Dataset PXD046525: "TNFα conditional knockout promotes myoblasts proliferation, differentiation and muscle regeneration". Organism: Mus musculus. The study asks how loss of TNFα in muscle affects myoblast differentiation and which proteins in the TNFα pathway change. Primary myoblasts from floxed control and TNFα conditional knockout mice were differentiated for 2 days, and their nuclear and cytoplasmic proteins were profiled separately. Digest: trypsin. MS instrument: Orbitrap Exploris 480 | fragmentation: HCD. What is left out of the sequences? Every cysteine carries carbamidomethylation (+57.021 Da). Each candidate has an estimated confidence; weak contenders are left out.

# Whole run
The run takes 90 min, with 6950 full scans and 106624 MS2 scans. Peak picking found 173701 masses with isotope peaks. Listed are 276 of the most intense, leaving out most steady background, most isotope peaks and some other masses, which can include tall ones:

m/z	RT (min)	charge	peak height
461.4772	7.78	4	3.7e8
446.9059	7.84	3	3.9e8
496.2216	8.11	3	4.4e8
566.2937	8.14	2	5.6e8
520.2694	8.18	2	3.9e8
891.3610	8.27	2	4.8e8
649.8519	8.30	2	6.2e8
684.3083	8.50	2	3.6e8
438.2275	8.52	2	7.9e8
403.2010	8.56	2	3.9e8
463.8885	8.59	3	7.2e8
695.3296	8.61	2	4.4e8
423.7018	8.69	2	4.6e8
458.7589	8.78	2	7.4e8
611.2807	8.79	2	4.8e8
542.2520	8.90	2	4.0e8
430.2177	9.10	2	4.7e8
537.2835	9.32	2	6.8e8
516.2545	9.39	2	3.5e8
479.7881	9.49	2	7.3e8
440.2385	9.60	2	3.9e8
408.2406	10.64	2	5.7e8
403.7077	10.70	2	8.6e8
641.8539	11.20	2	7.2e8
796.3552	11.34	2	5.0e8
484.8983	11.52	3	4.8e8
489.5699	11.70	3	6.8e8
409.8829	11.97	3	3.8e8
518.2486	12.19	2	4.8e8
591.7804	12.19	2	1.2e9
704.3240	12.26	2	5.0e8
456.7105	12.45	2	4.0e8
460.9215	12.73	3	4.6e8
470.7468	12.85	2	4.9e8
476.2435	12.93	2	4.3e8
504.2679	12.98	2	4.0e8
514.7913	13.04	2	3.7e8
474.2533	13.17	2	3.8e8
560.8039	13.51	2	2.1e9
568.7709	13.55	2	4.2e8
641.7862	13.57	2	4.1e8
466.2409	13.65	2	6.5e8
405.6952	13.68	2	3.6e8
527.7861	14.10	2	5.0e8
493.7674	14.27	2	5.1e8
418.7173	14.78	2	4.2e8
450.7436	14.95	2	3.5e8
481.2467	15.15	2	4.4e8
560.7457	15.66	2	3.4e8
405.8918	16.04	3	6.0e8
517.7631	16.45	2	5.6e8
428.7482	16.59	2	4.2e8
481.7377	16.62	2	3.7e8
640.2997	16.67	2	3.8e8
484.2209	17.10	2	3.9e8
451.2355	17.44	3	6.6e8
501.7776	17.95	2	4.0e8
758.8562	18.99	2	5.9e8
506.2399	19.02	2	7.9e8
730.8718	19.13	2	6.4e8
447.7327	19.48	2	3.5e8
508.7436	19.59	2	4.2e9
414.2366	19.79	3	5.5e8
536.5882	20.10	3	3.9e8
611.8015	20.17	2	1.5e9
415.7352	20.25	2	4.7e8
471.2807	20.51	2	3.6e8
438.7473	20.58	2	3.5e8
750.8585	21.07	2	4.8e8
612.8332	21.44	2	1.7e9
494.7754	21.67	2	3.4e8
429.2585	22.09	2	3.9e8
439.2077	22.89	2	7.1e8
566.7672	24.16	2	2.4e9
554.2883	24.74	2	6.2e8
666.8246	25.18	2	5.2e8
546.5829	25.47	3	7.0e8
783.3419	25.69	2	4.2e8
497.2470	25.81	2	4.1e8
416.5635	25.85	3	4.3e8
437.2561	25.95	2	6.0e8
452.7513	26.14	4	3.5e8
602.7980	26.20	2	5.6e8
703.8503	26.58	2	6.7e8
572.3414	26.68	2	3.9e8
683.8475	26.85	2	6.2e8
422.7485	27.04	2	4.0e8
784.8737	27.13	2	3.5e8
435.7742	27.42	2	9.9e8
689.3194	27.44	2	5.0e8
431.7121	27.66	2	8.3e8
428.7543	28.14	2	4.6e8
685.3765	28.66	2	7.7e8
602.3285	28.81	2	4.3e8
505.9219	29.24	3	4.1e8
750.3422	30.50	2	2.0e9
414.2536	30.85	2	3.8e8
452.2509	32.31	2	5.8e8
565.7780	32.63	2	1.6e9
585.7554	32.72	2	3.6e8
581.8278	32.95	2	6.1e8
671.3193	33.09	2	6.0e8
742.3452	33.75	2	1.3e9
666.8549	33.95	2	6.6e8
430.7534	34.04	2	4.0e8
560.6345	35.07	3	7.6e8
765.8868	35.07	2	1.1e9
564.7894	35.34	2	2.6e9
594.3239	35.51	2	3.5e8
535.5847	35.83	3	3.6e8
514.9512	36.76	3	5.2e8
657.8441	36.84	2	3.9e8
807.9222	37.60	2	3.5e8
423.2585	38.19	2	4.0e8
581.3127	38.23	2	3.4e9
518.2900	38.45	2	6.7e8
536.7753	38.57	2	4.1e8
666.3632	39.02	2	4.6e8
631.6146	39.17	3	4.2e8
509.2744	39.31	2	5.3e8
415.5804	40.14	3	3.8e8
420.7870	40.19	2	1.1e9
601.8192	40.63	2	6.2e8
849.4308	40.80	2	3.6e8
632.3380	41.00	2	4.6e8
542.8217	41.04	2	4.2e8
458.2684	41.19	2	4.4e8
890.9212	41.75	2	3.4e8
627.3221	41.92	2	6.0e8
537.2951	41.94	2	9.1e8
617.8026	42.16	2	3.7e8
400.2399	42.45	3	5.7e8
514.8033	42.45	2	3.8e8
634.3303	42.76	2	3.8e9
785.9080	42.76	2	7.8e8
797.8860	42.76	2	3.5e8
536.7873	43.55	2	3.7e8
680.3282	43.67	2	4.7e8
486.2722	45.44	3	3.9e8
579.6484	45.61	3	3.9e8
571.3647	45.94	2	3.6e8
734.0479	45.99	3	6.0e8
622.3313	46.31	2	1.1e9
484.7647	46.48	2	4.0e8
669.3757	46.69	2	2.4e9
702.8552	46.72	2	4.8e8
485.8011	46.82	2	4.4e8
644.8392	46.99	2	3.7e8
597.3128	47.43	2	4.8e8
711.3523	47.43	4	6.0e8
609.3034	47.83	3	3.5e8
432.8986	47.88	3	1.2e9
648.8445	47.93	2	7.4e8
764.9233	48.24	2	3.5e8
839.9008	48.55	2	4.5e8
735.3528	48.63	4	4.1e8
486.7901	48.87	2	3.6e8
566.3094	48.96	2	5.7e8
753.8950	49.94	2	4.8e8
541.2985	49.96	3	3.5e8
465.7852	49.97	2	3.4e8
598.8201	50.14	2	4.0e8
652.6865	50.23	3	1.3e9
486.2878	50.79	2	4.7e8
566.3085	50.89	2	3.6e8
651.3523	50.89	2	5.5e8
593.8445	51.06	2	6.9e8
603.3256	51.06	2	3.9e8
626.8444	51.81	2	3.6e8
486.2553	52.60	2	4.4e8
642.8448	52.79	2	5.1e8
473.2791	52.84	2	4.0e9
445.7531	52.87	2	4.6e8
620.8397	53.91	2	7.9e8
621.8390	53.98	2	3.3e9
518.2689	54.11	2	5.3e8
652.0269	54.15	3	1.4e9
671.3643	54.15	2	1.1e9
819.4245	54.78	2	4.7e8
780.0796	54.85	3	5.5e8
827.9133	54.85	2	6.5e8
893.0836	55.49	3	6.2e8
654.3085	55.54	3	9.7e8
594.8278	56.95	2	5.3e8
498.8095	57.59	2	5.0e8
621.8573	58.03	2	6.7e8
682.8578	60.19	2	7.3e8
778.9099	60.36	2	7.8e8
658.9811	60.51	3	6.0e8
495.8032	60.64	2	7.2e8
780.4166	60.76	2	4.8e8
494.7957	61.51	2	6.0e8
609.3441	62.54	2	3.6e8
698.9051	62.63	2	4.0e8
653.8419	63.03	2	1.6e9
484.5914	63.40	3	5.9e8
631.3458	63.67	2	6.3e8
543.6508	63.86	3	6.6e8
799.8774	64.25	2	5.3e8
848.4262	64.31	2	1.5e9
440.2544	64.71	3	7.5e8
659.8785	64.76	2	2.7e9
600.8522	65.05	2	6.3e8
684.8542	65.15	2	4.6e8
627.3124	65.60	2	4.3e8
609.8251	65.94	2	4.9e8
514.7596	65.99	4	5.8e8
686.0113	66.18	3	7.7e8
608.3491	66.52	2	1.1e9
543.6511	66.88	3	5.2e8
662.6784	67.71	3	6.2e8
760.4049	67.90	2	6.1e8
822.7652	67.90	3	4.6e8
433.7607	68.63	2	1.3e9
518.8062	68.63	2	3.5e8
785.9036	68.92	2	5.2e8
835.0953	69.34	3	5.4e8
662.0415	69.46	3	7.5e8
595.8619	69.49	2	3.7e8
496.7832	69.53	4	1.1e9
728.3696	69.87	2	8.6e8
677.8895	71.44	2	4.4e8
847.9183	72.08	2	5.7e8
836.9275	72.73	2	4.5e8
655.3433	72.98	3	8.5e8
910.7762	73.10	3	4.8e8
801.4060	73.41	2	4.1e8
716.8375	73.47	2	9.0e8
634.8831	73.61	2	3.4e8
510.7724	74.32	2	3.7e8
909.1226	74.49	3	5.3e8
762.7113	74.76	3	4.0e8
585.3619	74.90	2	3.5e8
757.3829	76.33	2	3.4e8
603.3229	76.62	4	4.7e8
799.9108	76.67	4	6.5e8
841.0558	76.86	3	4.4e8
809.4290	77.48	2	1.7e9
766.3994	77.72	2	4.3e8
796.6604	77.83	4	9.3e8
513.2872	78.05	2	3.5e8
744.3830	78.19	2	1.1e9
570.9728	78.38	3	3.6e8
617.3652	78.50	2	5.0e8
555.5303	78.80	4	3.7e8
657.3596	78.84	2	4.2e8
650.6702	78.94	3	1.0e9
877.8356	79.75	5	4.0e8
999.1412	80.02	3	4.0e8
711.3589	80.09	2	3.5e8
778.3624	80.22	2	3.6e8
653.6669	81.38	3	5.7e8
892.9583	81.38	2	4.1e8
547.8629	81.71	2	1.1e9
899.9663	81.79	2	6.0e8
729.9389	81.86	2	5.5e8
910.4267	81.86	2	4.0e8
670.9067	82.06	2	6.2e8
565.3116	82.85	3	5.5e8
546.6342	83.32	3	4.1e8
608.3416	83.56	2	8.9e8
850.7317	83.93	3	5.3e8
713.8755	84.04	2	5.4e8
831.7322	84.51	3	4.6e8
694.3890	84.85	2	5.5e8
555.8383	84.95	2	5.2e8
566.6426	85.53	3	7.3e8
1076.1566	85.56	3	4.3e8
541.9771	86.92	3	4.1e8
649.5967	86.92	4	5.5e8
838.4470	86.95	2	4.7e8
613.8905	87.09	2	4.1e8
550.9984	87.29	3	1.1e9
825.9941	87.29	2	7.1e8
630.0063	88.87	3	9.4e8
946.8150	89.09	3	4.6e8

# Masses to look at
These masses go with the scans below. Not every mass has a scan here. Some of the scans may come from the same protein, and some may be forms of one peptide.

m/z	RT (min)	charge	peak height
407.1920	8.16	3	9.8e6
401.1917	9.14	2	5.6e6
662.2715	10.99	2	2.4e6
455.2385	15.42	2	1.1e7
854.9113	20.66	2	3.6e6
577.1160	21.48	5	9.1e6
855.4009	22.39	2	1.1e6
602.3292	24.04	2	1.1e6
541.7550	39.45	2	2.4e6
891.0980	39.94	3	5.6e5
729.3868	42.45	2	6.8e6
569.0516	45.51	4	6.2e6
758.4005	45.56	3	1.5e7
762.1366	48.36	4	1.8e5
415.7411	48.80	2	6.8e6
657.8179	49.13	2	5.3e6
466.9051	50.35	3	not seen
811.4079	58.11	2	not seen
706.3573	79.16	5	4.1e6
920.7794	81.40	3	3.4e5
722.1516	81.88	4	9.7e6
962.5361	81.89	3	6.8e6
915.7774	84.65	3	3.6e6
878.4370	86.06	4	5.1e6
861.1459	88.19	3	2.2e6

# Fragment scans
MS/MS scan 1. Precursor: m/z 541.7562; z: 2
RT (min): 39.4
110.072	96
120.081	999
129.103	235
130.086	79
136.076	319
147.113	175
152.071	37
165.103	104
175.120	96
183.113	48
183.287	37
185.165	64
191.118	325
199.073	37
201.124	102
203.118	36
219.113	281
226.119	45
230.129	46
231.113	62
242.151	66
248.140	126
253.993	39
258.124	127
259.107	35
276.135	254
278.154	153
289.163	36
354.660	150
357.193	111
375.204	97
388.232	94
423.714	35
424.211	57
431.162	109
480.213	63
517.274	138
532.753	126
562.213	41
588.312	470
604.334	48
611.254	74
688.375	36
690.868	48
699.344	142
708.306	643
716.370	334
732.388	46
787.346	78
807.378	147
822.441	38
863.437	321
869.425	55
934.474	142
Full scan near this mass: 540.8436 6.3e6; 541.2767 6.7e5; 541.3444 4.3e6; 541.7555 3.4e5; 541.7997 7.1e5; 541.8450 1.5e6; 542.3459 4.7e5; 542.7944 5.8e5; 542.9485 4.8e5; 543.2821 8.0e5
Rank 1: QFVPMSDMK
Certainty: 0.99
Other possibilities: none
Peak identities: immonium F = 120.081, y1-18 = 129.103, y1-17 = 130.086, y1 = 147.113, a2 = 248.140, b2-18 = 258.124, b2-17 = 259.107, b2 = 276.135, y2 = 278.154, y6^2 = 354.660, b3-18 = 357.193, b3 = 375.204, internal PMSD = 431.162, y4 = 480.213, precursor-18^2 = 532.753, y5 = 611.254, y6 = 708.306, b7-18 = 787.346, y7 = 807.378
Another precursor seems to contribute: FAFQAEVNR [z=2] - y1 = 175.120, b2 = 219.113, y2 = 289.163, y3 = 388.232, y4 = 517.274, y5 = 588.312, y6 = 716.370, y7 = 863.437, y8 = 934.474

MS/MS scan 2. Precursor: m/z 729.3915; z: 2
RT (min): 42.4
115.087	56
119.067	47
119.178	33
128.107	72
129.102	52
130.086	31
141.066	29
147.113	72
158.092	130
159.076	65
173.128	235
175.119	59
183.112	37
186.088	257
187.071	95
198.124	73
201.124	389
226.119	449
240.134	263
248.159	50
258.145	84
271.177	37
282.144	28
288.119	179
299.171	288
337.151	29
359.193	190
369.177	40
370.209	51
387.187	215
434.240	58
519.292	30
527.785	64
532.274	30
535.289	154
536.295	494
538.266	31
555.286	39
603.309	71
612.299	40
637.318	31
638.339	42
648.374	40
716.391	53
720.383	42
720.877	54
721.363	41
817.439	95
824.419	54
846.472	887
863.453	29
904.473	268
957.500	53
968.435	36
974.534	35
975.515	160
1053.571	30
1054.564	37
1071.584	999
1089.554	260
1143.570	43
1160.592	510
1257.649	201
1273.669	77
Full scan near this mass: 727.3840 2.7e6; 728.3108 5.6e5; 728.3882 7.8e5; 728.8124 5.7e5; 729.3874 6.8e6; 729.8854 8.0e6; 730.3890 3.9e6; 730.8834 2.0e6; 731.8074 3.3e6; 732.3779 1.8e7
Rank 1: VTGEPQPTITWTK
Certainty: 0.90
Other possibilities: none
Peak identities: y1-18 = 129.102, y1-17 = 130.086, internal TG-18 = 141.066, y1 = 147.113, internal TG = 159.076, a2 = 173.128, b2-18 = 183.112, internal GE = 187.071, internal PQ-28 = 198.124, b2 = 201.124, internal PQ = 226.119, b3-18 = 240.134, y2 = 248.159, b3 = 258.145, internal TGE = 288.119, a4 = 359.193, b4-18 = 369.177, b4 = 387.187, y3 = 434.240, y9-17^2 = 527.785, y4 = 535.289, y9^2 = 536.295, b6 = 612.299, y5 = 648.374, precursor-18^2 = 720.383, precursor-17^2 = 720.877, y7 = 846.472, y8-17 = 957.500, y8 = 974.534, y9-18 = 1053.571, y9-17 = 1054.564, y9 = 1071.584, y11 = 1257.649

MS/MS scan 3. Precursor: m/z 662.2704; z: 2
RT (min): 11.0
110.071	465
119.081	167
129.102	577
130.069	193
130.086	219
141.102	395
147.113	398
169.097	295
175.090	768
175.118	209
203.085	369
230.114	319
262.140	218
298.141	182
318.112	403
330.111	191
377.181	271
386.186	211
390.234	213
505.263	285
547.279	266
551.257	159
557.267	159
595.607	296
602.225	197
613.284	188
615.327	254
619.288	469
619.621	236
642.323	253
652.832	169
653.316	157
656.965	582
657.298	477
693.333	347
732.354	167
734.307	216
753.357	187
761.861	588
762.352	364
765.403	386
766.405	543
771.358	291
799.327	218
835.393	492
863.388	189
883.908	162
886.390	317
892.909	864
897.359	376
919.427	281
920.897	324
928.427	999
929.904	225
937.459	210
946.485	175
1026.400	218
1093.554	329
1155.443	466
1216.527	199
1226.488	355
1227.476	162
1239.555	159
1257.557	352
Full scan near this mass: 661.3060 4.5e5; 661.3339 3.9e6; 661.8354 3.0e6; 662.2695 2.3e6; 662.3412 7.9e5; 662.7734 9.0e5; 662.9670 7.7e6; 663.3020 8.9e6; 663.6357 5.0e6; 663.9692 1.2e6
Rank 1: PAEEYEDDAER
Certainty: 0.90
Other possibilities: none
Peak identities: a2 = 141.102, b2 = 169.097, y1 = 175.118, b3 = 298.141, y6 = 734.307, y7 = 897.359, y8 = 1026.400, y9 = 1155.443, y10 = 1226.488

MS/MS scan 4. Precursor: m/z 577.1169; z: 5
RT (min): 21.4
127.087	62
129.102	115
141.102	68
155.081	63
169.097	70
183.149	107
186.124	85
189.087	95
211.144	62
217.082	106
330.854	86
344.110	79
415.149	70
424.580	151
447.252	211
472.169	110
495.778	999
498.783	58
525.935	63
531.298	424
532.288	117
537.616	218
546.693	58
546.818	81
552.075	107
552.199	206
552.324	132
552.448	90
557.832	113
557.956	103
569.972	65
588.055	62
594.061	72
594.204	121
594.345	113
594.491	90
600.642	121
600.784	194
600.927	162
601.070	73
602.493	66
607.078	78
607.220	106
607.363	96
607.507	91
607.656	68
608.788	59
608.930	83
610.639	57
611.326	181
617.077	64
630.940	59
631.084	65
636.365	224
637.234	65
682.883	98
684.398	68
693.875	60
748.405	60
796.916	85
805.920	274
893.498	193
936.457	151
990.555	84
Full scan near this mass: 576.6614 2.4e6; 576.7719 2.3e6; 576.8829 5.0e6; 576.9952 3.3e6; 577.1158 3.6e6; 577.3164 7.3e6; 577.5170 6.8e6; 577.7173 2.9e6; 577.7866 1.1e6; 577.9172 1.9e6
Rank 1: GTGKPSRPSKPTVAMDPIAPPGKPQNPR
Certainty: 0.90
Other possibilities: none
Peak identities: internal PG-28 = 127.087, internal AP-28 = 141.102, internal PG = 155.081, internal AP = 169.097, internal PI-28 = 183.149, internal GK = 186.124, internal PI = 211.144, y9^3 = 330.854, y12^3 = 424.580, y8^2 = 447.252, y9^2 = 495.778, b10^2 = 498.783, y10^2 = 531.298, b16^3 = 537.616, b17^3 = 569.972, b18^3 = 607.656, y5 = 611.326, y12^2 = 636.365, b14^2 = 682.883, y13^2 = 693.875, b15^2 = 748.405, b16-18^2 = 796.916, b16^2 = 805.920, y8 = 893.498, y9 = 990.555

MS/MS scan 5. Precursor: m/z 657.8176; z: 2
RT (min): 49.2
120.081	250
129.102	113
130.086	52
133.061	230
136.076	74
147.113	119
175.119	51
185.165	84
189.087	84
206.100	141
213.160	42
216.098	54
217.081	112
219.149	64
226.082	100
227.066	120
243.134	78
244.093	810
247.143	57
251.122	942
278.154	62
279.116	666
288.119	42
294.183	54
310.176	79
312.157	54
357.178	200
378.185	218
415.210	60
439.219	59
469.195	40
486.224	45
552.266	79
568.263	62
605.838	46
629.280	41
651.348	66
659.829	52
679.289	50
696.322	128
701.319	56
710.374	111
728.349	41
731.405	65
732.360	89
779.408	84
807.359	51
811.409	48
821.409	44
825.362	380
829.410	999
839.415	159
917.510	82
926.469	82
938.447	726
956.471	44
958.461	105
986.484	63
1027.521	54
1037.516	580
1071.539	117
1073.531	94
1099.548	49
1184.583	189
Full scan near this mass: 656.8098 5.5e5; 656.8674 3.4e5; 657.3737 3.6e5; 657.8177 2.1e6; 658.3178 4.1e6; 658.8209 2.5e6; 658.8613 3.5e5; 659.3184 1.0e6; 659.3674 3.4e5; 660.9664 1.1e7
Rank 1: DQLEPPEIDMK
Certainty: 0.99
Other possibilities: none
Peak identities: y1-18 = 129.102, y1-17 = 130.086, y1 = 147.113, a2 = 216.098, b2-18 = 226.082, b2-17 = 227.066, b2 = 244.093, y2 = 278.154, b3 = 357.178, y7^2 = 415.210, b4-17 = 469.195, b4 = 486.224, internal PPEID = 552.266, y6 = 732.360, y7-18 = 811.409, y7 = 829.410, y8 = 958.461, y9 = 1071.539

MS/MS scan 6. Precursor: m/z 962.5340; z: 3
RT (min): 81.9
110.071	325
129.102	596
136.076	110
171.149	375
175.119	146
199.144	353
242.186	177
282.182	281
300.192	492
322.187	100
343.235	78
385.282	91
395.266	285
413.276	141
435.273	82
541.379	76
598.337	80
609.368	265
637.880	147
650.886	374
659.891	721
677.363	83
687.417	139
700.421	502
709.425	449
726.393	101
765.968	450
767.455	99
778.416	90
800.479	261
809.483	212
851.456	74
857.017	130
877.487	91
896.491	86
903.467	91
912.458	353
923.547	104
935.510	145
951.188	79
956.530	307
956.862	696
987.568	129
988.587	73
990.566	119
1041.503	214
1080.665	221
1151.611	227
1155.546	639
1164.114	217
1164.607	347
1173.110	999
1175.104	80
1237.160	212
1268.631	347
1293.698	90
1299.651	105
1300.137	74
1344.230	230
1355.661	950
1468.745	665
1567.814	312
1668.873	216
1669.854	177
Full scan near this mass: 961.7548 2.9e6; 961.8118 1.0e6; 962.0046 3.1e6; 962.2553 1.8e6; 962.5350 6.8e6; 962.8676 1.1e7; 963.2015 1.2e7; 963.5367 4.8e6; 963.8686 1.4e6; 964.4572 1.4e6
Rank 1: VVTLKPTVLEHTVISLNEGEQYLFR
Certainty: 0.99
Other possibilities: none
Peak identities: immonium H = 110.071, immonium Y = 136.076, a2 = 171.149, y1 = 175.119, b2 = 199.144, internal LK = 242.186, b3-18 = 282.182, b3 = 300.192, y2 = 322.187, internal TLK = 343.235, a4 = 385.282, b4-18 = 395.266, b4 = 413.276, y3 = 435.273, y4 = 598.337, b11^2 = 609.368, b12-18^2 = 650.886, b12^2 = 659.891, internal PTVLEH = 677.363, b13-18^2 = 700.421, b13^2 = 709.425, y5 = 726.393, b14^2 = 765.968, b15-18^2 = 800.479, b15^2 = 809.483, b16-18^2 = 857.017, y23^3 = 896.491, y15^2 = 903.467, y7 = 912.458, precursor-18^3 = 956.530, precursor-17^3 = 956.862, b18^2 = 987.568, y8 = 1041.503, b10 = 1080.665, y9 = 1155.546, y20-18^2 = 1164.114, y20-17^2 = 1164.607, y20^2 = 1173.110, y21^2 = 1237.160, y10 = 1268.631, y22^2 = 1293.698, y23^2 = 1344.230, y11 = 1355.661, y12 = 1468.745, y13 = 1567.814, y14 = 1668.873

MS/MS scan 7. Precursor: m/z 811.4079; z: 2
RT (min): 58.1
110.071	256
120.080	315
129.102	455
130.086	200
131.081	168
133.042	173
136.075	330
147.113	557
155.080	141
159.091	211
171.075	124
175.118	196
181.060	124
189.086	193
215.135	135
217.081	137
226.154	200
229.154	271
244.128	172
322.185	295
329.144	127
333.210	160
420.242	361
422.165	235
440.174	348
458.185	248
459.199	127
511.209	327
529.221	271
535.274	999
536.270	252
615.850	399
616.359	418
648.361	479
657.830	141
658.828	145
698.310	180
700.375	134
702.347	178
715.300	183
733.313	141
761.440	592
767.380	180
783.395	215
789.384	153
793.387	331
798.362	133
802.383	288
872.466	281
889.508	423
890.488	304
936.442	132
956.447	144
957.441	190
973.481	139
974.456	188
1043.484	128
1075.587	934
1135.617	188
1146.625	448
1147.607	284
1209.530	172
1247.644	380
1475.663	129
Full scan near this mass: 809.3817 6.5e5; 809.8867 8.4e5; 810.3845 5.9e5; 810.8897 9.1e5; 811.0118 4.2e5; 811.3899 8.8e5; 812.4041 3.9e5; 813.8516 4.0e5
Rank 1: ESGTTAWQLIN(deam)SSVK
Certainty: 0.99
Other possibilities: none
Peak identities: y1-18 = 129.102, y1-17 = 130.086, y1 = 147.113, immonium W = 159.091, a2 = 189.086, b2 = 217.081, y2-17 = 229.154, y3 = 333.210, y4 = 420.242, b5-18 = 458.185, b6-18 = 529.221, y5 = 535.274, y6 = 648.361, b7-18 = 715.300, b7 = 733.313, y7 = 761.440, y8-17 = 872.466, y8 = 889.508, b9-18 = 956.447, b9-17 = 957.441, b9 = 974.456, y9 = 1075.587, y10 = 1146.625, y11 = 1247.644

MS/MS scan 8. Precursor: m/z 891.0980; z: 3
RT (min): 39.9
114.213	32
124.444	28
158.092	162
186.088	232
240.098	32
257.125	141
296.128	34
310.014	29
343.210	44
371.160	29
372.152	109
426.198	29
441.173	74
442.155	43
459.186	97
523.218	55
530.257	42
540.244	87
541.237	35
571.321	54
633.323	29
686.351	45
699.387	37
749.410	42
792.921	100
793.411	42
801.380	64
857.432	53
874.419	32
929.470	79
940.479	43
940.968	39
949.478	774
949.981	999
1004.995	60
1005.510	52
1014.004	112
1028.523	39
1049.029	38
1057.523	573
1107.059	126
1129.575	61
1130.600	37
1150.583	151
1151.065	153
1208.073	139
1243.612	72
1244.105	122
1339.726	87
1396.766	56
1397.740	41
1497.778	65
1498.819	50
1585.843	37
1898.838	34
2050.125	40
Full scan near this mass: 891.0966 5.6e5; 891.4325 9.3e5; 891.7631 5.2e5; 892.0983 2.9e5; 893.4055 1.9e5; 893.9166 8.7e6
Rank 1: NAADSVSEPSESTGPITVKDDVEAPR
Certainty: 0.99
Other possibilities: none
Peak identities: a2 = 158.092, b2 = 186.088, b3-17 = 240.098, b3 = 257.125, y3 = 343.210, b4 = 372.152, b5-18 = 441.173, b5-17 = 442.155, b5 = 459.186, b6-18 = 540.244, y5 = 571.321, y6 = 686.351, y14^2 = 749.410, y15^2 = 792.921, y7 = 801.380, y16^2 = 857.432, y8 = 929.470, y18-18^2 = 940.479, y18-17^2 = 940.968, y18^2 = 949.478, y18^2+i = 949.981, y19-18^2 = 1004.995, y19^2 = 1014.004, y9 = 1028.523, y20^2 = 1057.523, y21^2 = 1107.059, y10 = 1129.575, y22^2 = 1150.583, y23^2 = 1208.073, y24^2 = 1243.612, y24^2+i = 1244.105, y12 = 1339.726, y13 = 1396.766, y14 = 1497.778

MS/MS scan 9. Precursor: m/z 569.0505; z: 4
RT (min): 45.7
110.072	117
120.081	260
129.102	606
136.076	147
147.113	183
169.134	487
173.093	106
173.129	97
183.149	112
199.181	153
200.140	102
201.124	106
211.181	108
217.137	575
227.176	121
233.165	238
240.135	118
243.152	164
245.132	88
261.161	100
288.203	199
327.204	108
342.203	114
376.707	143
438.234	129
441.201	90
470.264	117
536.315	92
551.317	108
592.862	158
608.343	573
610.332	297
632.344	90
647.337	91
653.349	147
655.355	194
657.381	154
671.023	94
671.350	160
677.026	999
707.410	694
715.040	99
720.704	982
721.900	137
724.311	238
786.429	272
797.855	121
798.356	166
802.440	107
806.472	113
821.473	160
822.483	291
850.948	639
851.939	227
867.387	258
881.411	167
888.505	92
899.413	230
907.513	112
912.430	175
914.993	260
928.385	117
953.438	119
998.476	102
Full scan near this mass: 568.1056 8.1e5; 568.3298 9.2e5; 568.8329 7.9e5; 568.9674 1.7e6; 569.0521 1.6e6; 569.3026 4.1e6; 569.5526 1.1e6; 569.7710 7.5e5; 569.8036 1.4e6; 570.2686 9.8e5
Rank 1: IMAEKEEEELLRPVTTTQR
Certainty: 0.99
Other possibilities: none
Peak identities: a2 = 217.137, b2 = 245.132, y9^2 = 536.315, y10^2 = 592.862, y15^3 = 610.332, y16^3 = 653.349, y11^2 = 657.381, y17^3 = 677.026, y18^3 = 720.704, y12^2 = 721.900, y13^2 = 786.429, y7 = 802.440, y14^2 = 850.948, y15^2 = 914.993

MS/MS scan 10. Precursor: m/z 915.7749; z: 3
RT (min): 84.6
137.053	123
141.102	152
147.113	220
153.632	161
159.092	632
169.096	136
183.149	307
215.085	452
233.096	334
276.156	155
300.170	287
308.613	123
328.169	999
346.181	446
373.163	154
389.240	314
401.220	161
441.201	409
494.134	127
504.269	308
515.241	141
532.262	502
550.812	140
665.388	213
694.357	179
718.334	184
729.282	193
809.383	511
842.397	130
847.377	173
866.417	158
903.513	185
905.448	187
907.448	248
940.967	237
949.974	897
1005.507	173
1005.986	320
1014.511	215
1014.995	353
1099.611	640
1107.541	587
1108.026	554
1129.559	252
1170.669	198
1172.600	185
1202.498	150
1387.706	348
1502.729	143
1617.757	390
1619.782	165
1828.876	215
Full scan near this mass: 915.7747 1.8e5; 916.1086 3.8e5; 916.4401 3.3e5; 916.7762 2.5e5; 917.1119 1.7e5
Rank 1: MTLWWEAPLN(deam)DGCAPVTHYIIEK
Certainty: 0.98
Other possibilities: none
Peak identities: internal AP-28 = 141.102, y1 = 147.113, immonium W = 159.092, internal AP = 169.096, b2-18 = 215.085, b2 = 233.096, y2 = 276.156, internal LW = 300.170, b3-18 = 328.169, b3 = 346.181, y3 = 389.240, internal TLW = 401.220, internal PLN(deam)D = 441.201, a4 = 504.269, b4 = 532.262, y5 = 665.388, y12^2 = 694.357, b5 = 718.334, y14^2 = 809.383, b6 = 847.377, y16-18^2 = 905.448, y17-18^2 = 940.967, y17^2 = 949.974, y18-17^2 = 1005.986, y9 = 1099.611, y19^2 = 1107.541, y10 = 1170.669, y12 = 1387.706, y13 = 1502.729, y14 = 1617.757

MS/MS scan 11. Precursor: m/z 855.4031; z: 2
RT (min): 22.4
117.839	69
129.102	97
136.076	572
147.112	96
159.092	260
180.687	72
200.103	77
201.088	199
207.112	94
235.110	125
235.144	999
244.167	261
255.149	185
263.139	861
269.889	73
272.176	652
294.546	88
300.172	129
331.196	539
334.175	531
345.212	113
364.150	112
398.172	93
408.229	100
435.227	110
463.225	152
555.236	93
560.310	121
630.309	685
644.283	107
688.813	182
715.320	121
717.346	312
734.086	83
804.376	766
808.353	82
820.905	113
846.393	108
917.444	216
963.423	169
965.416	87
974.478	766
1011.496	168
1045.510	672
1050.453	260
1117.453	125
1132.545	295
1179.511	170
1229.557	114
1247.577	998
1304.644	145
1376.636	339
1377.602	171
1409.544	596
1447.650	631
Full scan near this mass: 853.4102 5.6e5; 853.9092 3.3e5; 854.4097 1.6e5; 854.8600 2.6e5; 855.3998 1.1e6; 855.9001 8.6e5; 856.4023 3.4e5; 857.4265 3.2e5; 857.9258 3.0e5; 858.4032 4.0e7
Rank 1: VYAEN(deam)SAGLSSPSDPSK
Certainty: 0.99
Other possibilities: none
Peak identities: y1-18 = 129.102, immonium Y = 136.076, y1 = 147.112, internal AE = 201.088, a2 = 235.144, b2 = 263.139, y3 = 331.196, b3 = 334.175, internal YAE = 364.150, b4 = 463.225, y6 = 630.309, y14^2 = 688.813, y15-18^2 = 715.320, y7 = 717.346, y8 = 804.376, precursor-18^2 = 846.393, y9 = 917.444, y10 = 974.478, y11 = 1045.510, y12 = 1132.545, y13-18 = 1229.557, y13 = 1247.577, y14 = 1376.636, y15 = 1447.650

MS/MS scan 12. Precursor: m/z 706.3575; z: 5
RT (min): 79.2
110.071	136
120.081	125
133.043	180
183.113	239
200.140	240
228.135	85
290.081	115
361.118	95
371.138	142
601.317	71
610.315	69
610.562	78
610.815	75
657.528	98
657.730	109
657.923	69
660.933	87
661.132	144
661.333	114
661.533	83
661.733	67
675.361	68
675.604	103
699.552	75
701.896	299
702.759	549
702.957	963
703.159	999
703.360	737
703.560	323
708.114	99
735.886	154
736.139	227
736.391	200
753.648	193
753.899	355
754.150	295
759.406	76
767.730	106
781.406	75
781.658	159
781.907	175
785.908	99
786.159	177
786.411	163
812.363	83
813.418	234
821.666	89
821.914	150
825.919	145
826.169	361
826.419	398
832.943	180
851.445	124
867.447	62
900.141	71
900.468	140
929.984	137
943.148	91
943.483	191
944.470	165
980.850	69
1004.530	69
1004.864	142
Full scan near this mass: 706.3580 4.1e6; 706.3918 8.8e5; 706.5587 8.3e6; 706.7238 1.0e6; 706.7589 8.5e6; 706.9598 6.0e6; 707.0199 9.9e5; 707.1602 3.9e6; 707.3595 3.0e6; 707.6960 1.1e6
Rank 1: QVCEALEFLHSQNIGHFDIRPENIIYQTR
Certainty: 0.90
Other possibilities: none
Peak identities: immonium H = 110.071, immonium F = 120.081, immonium C(cam) = 133.043, a2 = 200.140, b2 = 228.135, internal CEA = 361.118, b3-17 = 371.138, y14^3 = 601.317, y27^5 = 660.933, y27^5+i = 661.132, y27^5+2i = 661.333, y27^5+3i = 661.533, y11^2 = 701.896, precursor-18^5 = 702.759, precursor-17^5 = 702.957, precursor-17^5+i = 703.159, precursor-17^5+2i = 703.360, precursor-17^5+3i = 703.560, y12^2 = 759.406, y19^3 = 767.730, b7-18 = 812.363, y20^3 = 813.418, y13^2 = 832.943, y22^3 = 900.141, y22^3+i = 900.468, y15^2 = 929.984, y23^3 = 943.148, y23^3+i = 943.483, y24^3 = 980.850, y25^3 = 1004.530, y25^3+i = 1004.864

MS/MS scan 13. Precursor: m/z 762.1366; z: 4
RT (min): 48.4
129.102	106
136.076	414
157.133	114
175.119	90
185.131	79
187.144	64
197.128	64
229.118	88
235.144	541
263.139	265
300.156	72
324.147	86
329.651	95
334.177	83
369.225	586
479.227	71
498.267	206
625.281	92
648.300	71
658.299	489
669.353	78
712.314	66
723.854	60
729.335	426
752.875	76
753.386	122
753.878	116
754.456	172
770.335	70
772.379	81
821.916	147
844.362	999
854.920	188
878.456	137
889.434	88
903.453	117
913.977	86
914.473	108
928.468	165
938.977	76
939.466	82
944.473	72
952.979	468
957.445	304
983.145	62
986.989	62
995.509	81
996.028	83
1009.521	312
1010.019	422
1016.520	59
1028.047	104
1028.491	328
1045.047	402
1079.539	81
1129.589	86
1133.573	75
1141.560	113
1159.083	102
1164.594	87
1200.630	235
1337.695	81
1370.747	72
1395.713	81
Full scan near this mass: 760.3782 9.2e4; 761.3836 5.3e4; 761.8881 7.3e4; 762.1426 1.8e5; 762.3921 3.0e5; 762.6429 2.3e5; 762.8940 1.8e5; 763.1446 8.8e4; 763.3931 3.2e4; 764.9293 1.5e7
Rank 1: VYAENAAGIGKPSHPSEPVLAIDACEPPR
Certainty: 0.99
Other possibilities: none
Peak identities: immonium Y = 136.076, y1 = 175.119, internal PV = 197.128, internal ID = 229.118, a2 = 235.144, b2 = 263.139, internal AID = 300.156, y5^2 = 329.651, b3 = 334.177, y3 = 369.225, y8^2 = 479.227, y4 = 498.267, b6 = 648.300, y5 = 658.299, y12^2 = 669.353, y6-17 = 712.314, y6 = 729.335, y7 = 844.362, b17^2 = 854.920, b9 = 889.434, b18^2 = 903.453, y27^3 = 928.468, b19-17^2 = 944.473, b19^2 = 952.979, y8 = 957.445, b20^2 = 1009.521, b20^2+i = 1010.019, y9 = 1028.491, b21^2 = 1045.047, y10 = 1141.560, y12 = 1337.695, b14 = 1395.713

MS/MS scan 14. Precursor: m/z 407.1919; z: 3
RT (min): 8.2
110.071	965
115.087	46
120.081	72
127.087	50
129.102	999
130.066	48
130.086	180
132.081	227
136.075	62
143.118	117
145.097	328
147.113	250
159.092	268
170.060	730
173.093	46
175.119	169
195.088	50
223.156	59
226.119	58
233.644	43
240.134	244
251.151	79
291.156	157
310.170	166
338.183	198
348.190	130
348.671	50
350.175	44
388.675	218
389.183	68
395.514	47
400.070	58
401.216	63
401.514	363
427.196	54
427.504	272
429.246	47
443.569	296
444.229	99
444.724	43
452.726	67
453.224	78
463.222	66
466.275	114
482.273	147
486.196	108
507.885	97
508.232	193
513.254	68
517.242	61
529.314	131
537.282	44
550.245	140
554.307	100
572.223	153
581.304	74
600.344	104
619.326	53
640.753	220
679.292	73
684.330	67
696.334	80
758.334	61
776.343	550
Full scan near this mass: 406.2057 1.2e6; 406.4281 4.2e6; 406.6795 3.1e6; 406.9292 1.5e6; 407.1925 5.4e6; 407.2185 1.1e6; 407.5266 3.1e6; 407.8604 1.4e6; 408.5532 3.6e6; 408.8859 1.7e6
Rank 1: WEKPESDGGSK
Certainty: 0.99
Other possibilities: none
Peak identities: y1-18 = 129.102, y1-17 = 130.086, y1 = 147.113, immonium W = 159.092, y4 = 348.190, y8^2 = 388.675, precursor-17^3 = 401.514, b3-17 = 427.196, b3 = 444.229, y9^2 = 452.726, y5 = 463.222, y10-18^2 = 508.232, y10^2 = 517.242, y6 = 550.245, y7 = 679.292, y8-18 = 758.334, y8 = 776.343

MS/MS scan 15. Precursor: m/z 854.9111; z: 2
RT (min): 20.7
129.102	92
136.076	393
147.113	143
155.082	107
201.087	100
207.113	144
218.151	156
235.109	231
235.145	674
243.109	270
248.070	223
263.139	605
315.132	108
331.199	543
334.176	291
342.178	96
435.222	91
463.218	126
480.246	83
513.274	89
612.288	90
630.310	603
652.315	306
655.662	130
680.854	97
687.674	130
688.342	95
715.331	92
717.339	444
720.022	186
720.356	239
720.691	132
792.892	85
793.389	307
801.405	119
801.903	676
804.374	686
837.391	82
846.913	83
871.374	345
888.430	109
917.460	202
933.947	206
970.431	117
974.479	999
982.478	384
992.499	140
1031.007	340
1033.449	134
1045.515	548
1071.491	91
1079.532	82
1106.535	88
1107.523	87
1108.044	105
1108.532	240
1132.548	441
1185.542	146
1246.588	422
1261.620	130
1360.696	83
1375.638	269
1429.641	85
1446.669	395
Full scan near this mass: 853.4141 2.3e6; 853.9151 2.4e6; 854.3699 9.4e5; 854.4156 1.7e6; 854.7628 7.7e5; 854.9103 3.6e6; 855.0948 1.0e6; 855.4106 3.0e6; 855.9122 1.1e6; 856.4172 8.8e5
Compared with scan 11, the neutral mass is about 0.98 Da lighter. Recurring here: scan 11's y3, y6, y7, y8, y9, y10, y11 and y12. Moved by the same mass: that scan's y13 to 1246.588, y14 to 1375.638, y15 to 1446.669.
Rank 1: VYAENSAGLSSPSDPSK
Certainty: 0.90
Other possibilities: none
Peak identities: y1-18 = 129.102, immonium Y = 136.076, y1 = 147.113, internal AE = 201.087, internal YA-28 = 207.113, internal YA = 235.109, a2 = 235.145, b2 = 263.139, internal AEN = 315.132, y3 = 331.199, b3 = 334.176, a4 = 435.222, b4 = 463.218, y6 = 630.310, y15-17^2 = 715.331, y7 = 717.339, y8 = 804.374, y9 = 917.460, y10 = 974.479, y11 = 1045.515, y12 = 1132.548, y13 = 1246.588, y14 = 1375.638, y15-17 = 1429.641, y15 = 1446.669

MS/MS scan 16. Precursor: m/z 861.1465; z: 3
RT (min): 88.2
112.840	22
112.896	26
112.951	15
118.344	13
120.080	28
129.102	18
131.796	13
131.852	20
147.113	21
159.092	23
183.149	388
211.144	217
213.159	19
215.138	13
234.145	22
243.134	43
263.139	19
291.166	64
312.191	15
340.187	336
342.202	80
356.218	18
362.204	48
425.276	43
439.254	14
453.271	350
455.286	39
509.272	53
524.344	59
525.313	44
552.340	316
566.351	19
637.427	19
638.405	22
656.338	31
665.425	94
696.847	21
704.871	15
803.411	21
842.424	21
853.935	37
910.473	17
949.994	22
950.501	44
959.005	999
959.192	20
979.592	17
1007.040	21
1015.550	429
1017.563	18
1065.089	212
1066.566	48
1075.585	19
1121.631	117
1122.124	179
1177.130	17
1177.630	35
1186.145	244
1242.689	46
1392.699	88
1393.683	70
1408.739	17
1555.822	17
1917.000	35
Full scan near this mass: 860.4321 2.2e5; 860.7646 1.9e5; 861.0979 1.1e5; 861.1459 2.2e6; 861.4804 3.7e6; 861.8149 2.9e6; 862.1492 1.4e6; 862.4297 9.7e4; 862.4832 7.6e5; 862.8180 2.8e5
Rank 1: PIELVIPITGRPPPTASWFFAGSK
Certainty: 0.99
Other possibilities: none
Peak identities: immonium F = 120.080, y1-18 = 129.102, y1 = 147.113, immonium W = 159.092, a2 = 183.149, b2 = 211.144, internal LV = 213.159, internal IT = 215.138, y2 = 234.145, internal IE = 243.134, y3 = 291.166, a3 = 312.191, b3 = 340.187, internal ELV = 342.202, internal IEL = 356.218, y4 = 362.204, a4 = 425.276, b4 = 453.271, internal IELV = 455.286, y5 = 509.272, a5 = 524.344, internal PITGR = 525.313, b5 = 552.340, a6 = 637.427, y6 = 656.338, b6 = 665.425, y13^2 = 696.847, y15^2 = 803.411, y7 = 842.424, y16^2 = 853.935, y17^2 = 910.473, y18-18^2 = 949.994, y18-17^2 = 950.501, y18^2 = 959.005, y19-17^2 = 1007.040, y19^2 = 1015.550, y20^2 = 1065.089, y21^2 = 1121.631, y21^2+i = 1122.124, y22-18^2 = 1177.130, y22-17^2 = 1177.630, y22^2 = 1186.145, y23^2 = 1242.689, y13 = 1392.699, y18 = 1917.000

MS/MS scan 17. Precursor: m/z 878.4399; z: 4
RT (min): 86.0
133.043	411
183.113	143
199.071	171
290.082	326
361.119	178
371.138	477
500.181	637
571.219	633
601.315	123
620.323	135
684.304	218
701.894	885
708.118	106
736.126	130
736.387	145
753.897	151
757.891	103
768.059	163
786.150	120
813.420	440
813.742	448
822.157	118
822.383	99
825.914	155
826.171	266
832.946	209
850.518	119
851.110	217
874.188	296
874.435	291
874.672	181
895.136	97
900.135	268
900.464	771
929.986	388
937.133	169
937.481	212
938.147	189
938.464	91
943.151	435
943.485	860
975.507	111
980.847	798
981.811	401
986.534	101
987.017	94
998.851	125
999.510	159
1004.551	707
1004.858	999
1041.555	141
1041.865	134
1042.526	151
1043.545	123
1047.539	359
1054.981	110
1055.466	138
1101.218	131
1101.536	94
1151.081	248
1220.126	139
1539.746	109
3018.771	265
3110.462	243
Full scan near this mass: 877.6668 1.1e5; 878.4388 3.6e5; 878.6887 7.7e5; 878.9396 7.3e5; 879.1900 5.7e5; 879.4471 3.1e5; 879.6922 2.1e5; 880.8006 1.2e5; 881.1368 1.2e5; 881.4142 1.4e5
Compared with scan 12, the neutral mass is about 17.02 Da lighter. The peaks in common include that scan's y11^2, y13^2, y14^3, y15^2, y20^3, y22^3, y23^3 and y24^3.
Rank 1: (pyro)-QVCEALEFLHSQNIGHFDIRPENIIYQTR
Certainty: 0.98
Other possibilities: none
Peak identities: immonium C(cam) = 133.043, a2 = 183.113, internal CE = 290.082, internal CEA = 361.119, b3 = 371.138, b4 = 500.181, b5 = 571.219, y14^3 = 601.315, y15^3 = 620.323, b6 = 684.304, y11^2 = 701.894, y20^3 = 813.420, y27^4 = 825.914, y27^4+i = 826.171, y13^2 = 832.946, y21^3 = 851.110, precursor-17^4 = 874.188, precursor-17^4+i = 874.435, y22^3 = 900.135, y22^3+i = 900.464, y15^2 = 929.986, y23^3 = 943.151, y23^3+i = 943.485, y24^3 = 980.847, y16^2 = 986.534, y17^2 = 1043.545, y26^3 = 1047.539, b18^2 = 1054.981, y19^2 = 1151.081

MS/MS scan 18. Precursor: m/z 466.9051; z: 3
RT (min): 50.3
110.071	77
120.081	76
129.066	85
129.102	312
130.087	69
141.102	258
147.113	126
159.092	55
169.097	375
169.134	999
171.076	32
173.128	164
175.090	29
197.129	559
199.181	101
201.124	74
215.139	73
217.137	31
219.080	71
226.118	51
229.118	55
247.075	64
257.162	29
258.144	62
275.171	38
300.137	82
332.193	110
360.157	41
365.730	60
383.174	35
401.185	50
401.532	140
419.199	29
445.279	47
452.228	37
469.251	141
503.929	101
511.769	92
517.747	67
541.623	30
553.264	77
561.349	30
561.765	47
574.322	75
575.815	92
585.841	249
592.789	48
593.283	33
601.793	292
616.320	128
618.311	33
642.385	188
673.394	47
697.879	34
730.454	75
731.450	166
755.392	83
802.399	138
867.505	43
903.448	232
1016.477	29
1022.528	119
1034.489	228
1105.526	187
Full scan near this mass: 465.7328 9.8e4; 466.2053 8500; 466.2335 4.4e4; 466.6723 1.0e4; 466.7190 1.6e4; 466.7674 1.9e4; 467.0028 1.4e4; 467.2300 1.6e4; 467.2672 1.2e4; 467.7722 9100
Rank 1: PVPAMTWFHGQK
Certainty: 0.99
Other possibilities: none
Peak identities: immonium H = 110.071, immonium F = 120.081, y1-18 = 129.102, y1-17 = 130.087, internal PA-28 = 141.102, y1 = 147.113, immonium W = 159.092, internal PA = 169.097, a2 = 169.134, b2 = 197.129, y2-18 = 257.162, y2-17 = 258.144, y2 = 275.171, internal PAM = 300.137, y3 = 332.193, internal PAMT = 401.185, y10^3 = 401.532, y7^2 = 452.228, y4 = 469.251, y8^2 = 517.747, y9^2 = 553.264, y10-18^2 = 592.789, y10-17^2 = 593.283, y10^2 = 601.793, y5 = 616.320, y6 = 802.399, y7 = 903.448, y8-18 = 1016.477, y8 = 1034.489, y9 = 1105.526

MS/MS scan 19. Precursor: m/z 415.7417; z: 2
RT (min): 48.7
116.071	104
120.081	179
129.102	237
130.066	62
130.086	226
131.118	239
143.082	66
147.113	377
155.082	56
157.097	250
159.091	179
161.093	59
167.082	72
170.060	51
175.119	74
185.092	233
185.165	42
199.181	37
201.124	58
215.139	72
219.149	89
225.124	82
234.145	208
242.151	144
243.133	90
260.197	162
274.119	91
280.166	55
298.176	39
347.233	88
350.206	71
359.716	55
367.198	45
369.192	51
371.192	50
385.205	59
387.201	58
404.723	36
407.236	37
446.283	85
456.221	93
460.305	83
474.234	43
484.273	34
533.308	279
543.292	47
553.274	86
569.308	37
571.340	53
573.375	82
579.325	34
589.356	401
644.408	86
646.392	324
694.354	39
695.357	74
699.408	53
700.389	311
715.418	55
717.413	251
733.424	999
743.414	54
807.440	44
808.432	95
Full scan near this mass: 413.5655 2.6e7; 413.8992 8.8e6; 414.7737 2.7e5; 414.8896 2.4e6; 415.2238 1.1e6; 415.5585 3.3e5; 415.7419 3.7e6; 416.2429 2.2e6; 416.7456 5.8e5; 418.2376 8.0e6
Rank 1: PSISWLK
Certainty: 0.98
Other possibilities: none
Peak identities: y1-18 = 129.102, y1-17 = 130.086, y1 = 147.113, a2 = 157.097, immonium W = 159.091, b2-18 = 167.082, b2 = 185.092, internal SI = 201.124, y2 = 260.197, internal SW = 274.119, b3-18 = 280.166, b3 = 298.176, b4-18 = 367.198, internal ISW-18 = 369.192, b4 = 385.205, internal ISW = 387.201, internal SISW = 474.234, y4 = 533.308, b5-18 = 553.274, y5 = 646.392, y6-18 = 715.418, y6 = 733.424

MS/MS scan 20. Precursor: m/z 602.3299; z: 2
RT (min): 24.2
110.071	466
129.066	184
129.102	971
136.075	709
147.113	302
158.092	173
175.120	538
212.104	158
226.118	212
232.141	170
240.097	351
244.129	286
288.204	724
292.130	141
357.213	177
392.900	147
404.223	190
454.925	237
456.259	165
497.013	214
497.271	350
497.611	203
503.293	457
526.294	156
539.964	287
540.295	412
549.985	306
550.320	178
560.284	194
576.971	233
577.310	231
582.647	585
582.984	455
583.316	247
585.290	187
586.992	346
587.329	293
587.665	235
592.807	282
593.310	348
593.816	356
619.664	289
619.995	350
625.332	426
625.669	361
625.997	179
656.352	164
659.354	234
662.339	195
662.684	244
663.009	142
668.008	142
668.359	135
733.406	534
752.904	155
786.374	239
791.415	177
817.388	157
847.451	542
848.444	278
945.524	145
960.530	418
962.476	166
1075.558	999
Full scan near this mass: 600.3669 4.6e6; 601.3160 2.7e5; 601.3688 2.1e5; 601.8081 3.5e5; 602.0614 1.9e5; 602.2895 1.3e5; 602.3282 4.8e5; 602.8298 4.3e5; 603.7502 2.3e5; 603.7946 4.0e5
Rank 1: KDLNMVVSAAR
Certainty: 0.99
Other possibilities: none
Peak identities: y1-17 = 158.092, y1 = 175.120, b2-18 = 226.118, b2 = 244.129, b3 = 357.213, y4 = 404.223, y5 = 503.293, precursor-17^2 = 593.816, y7 = 733.406, y8 = 847.451, y9 = 960.530, y10 = 1075.558

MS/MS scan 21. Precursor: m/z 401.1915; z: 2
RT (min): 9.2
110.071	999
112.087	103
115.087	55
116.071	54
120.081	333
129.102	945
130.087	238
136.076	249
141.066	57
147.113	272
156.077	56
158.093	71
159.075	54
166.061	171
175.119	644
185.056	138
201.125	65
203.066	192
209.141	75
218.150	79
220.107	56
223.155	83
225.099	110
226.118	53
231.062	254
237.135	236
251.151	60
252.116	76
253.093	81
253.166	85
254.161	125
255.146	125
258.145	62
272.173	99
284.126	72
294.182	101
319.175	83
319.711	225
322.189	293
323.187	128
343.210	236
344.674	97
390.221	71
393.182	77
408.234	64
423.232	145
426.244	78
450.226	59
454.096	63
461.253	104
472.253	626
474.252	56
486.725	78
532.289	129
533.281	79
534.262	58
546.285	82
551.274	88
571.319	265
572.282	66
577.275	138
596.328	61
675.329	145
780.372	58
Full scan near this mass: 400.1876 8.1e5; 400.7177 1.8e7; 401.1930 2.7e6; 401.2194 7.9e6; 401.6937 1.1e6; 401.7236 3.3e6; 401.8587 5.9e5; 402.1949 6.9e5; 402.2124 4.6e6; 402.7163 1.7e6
Rank 1: DDVEAPR
Certainty: 0.98
Other possibilities: none
Peak identities: immonium R-17 = 112.087, y1-17 = 158.093, y1 = 175.119, a2 = 203.066, b2 = 231.062, y2-18 = 254.161, y2-17 = 255.146, y2 = 272.173, y3 = 343.210, y4 = 472.253, y5 = 571.319

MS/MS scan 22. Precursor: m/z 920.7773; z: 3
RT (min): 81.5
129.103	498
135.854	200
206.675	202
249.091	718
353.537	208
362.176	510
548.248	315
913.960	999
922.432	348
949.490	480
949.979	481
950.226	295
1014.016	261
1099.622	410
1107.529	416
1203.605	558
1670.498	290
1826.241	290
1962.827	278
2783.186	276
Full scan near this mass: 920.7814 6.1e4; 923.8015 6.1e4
Rank 1: M(ox)TLWWEAPLNDGCAPVTHYIIEK
Certainty: 0.90
Other possibilities: none
Peak identities: y1-18 = 129.103, b2 = 249.091, b3 = 362.176, b4 = 548.248, y16^2 = 913.960, y17^2 = 949.490, y18^2 = 1014.016, y9 = 1099.622

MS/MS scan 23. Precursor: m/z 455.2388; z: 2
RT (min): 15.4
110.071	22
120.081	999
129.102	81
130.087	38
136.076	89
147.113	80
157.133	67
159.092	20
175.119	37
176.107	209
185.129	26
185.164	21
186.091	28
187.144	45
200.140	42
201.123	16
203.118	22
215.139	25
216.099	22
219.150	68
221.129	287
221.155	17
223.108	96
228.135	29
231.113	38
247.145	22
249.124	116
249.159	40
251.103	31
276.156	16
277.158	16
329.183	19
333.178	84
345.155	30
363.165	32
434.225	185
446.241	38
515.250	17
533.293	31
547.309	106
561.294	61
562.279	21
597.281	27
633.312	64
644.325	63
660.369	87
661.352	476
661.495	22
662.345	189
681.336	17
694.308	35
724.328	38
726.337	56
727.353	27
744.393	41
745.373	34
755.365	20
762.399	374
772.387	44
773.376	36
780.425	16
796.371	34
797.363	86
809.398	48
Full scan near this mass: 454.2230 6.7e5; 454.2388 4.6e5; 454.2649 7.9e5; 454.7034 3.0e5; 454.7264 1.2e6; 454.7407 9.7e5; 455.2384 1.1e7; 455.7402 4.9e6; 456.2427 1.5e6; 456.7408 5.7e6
Rank 1: FTNITGEK
Certainty: 0.99
Other possibilities: none
Peak identities: immonium F = 120.081, y1-18 = 129.102, y1-17 = 130.087, y1 = 147.113, internal IT-28 = 187.144, internal NI-28 = 200.140, internal IT = 215.139, internal TN = 216.099, a2 = 221.129, internal NI = 228.135, b2-18 = 231.113, b2 = 249.124, y2 = 276.156, internal TNI = 329.183, y3 = 333.178, b3-18 = 345.155, b3 = 363.165, y4 = 434.225, y5 = 547.309, y6-17 = 644.325, y6 = 661.352, y7-18 = 744.393, y7-17 = 745.373, y7 = 762.399

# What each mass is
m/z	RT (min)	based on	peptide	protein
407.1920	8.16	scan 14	WEKPESDGGSK	Ttn
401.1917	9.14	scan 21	DDVEAPR	Ttn
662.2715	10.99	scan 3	PAEEYEDDAER	Ttn
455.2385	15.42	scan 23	FTNITGEK	Ttn
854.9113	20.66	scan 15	VYAENSAGLSSPSDPSK	Ttn
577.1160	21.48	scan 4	GTGKPSRPSKPTVAMDPIAPPGKPQNPR	Ttn
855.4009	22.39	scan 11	VYAEN(deam)SAGLSSPSDPSK	Ttn
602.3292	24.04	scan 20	KDLNMVVSAAR	Ttn
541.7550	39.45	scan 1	QFVPMSDMK	Ttn
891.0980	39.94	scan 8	NAADSVSEPSESTGPITVKDDVEAPR	Ttn
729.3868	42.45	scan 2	VTGEPQPTITWTK	Ttn
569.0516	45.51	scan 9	IMAEKEEEELLRPVTTTQR	Ttn
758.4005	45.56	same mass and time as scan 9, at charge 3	IMAEKEEEELLRPVTTTQR	Ttn
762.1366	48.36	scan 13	VYAENAAGIGKPSHPSEPVLAIDACEPPR	Ttn
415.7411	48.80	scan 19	PSISWLK	Ttn (or a close relative)
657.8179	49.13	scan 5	DQLEPPEIDMK	Ttn
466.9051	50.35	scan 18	PVPAMTWFHGQK	Ttn
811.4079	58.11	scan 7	ESGTTAWQLIN(deam)SSVK	Ttn
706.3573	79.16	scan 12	QVCEALEFLHSQNIGHFDIRPENIIYQTR	Ttn
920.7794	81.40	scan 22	M(ox)TLWWEAPLNDGCAPVTHYIIEK	Ttn
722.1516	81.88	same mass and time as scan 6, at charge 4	VVTLKPTVLEHTVISLNEGEQYLFR	Ttn
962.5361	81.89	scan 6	VVTLKPTVLEHTVISLNEGEQYLFR	Ttn
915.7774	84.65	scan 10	MTLWWEAPLN(deam)DGCAPVTHYIIEK	Ttn
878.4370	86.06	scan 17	(pyro)-QVCEALEFLHSQNIGHFDIRPENIIYQTR	Ttn
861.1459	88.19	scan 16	PIELVIPITGRPPPTASWFFAGSK	Ttn

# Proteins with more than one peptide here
- Scans 1, 2, 3, 4, 5, 6, 7, 8, 9, 10, 11, 12, 13, 14, 15, 16, 17, 18, 19, 20, 21, 22 and 23: 20 peptides of Titin (Ttn, A2ASS6). These scans cover residues 27105-27115, 27552-27577, 28258-28268, 28533-28561, 29382-29388, 29620-29636, 29850-29880, 30571-30585, 31473-31497, 31544-31567, 31802-31829, 32445-32456, 33143-33171, 33321-33331, 33781-33789, 33985-34003, 34085-34095 and 34664-34676 of its 35213 residues. 1 of the peptides could also come from a close relative.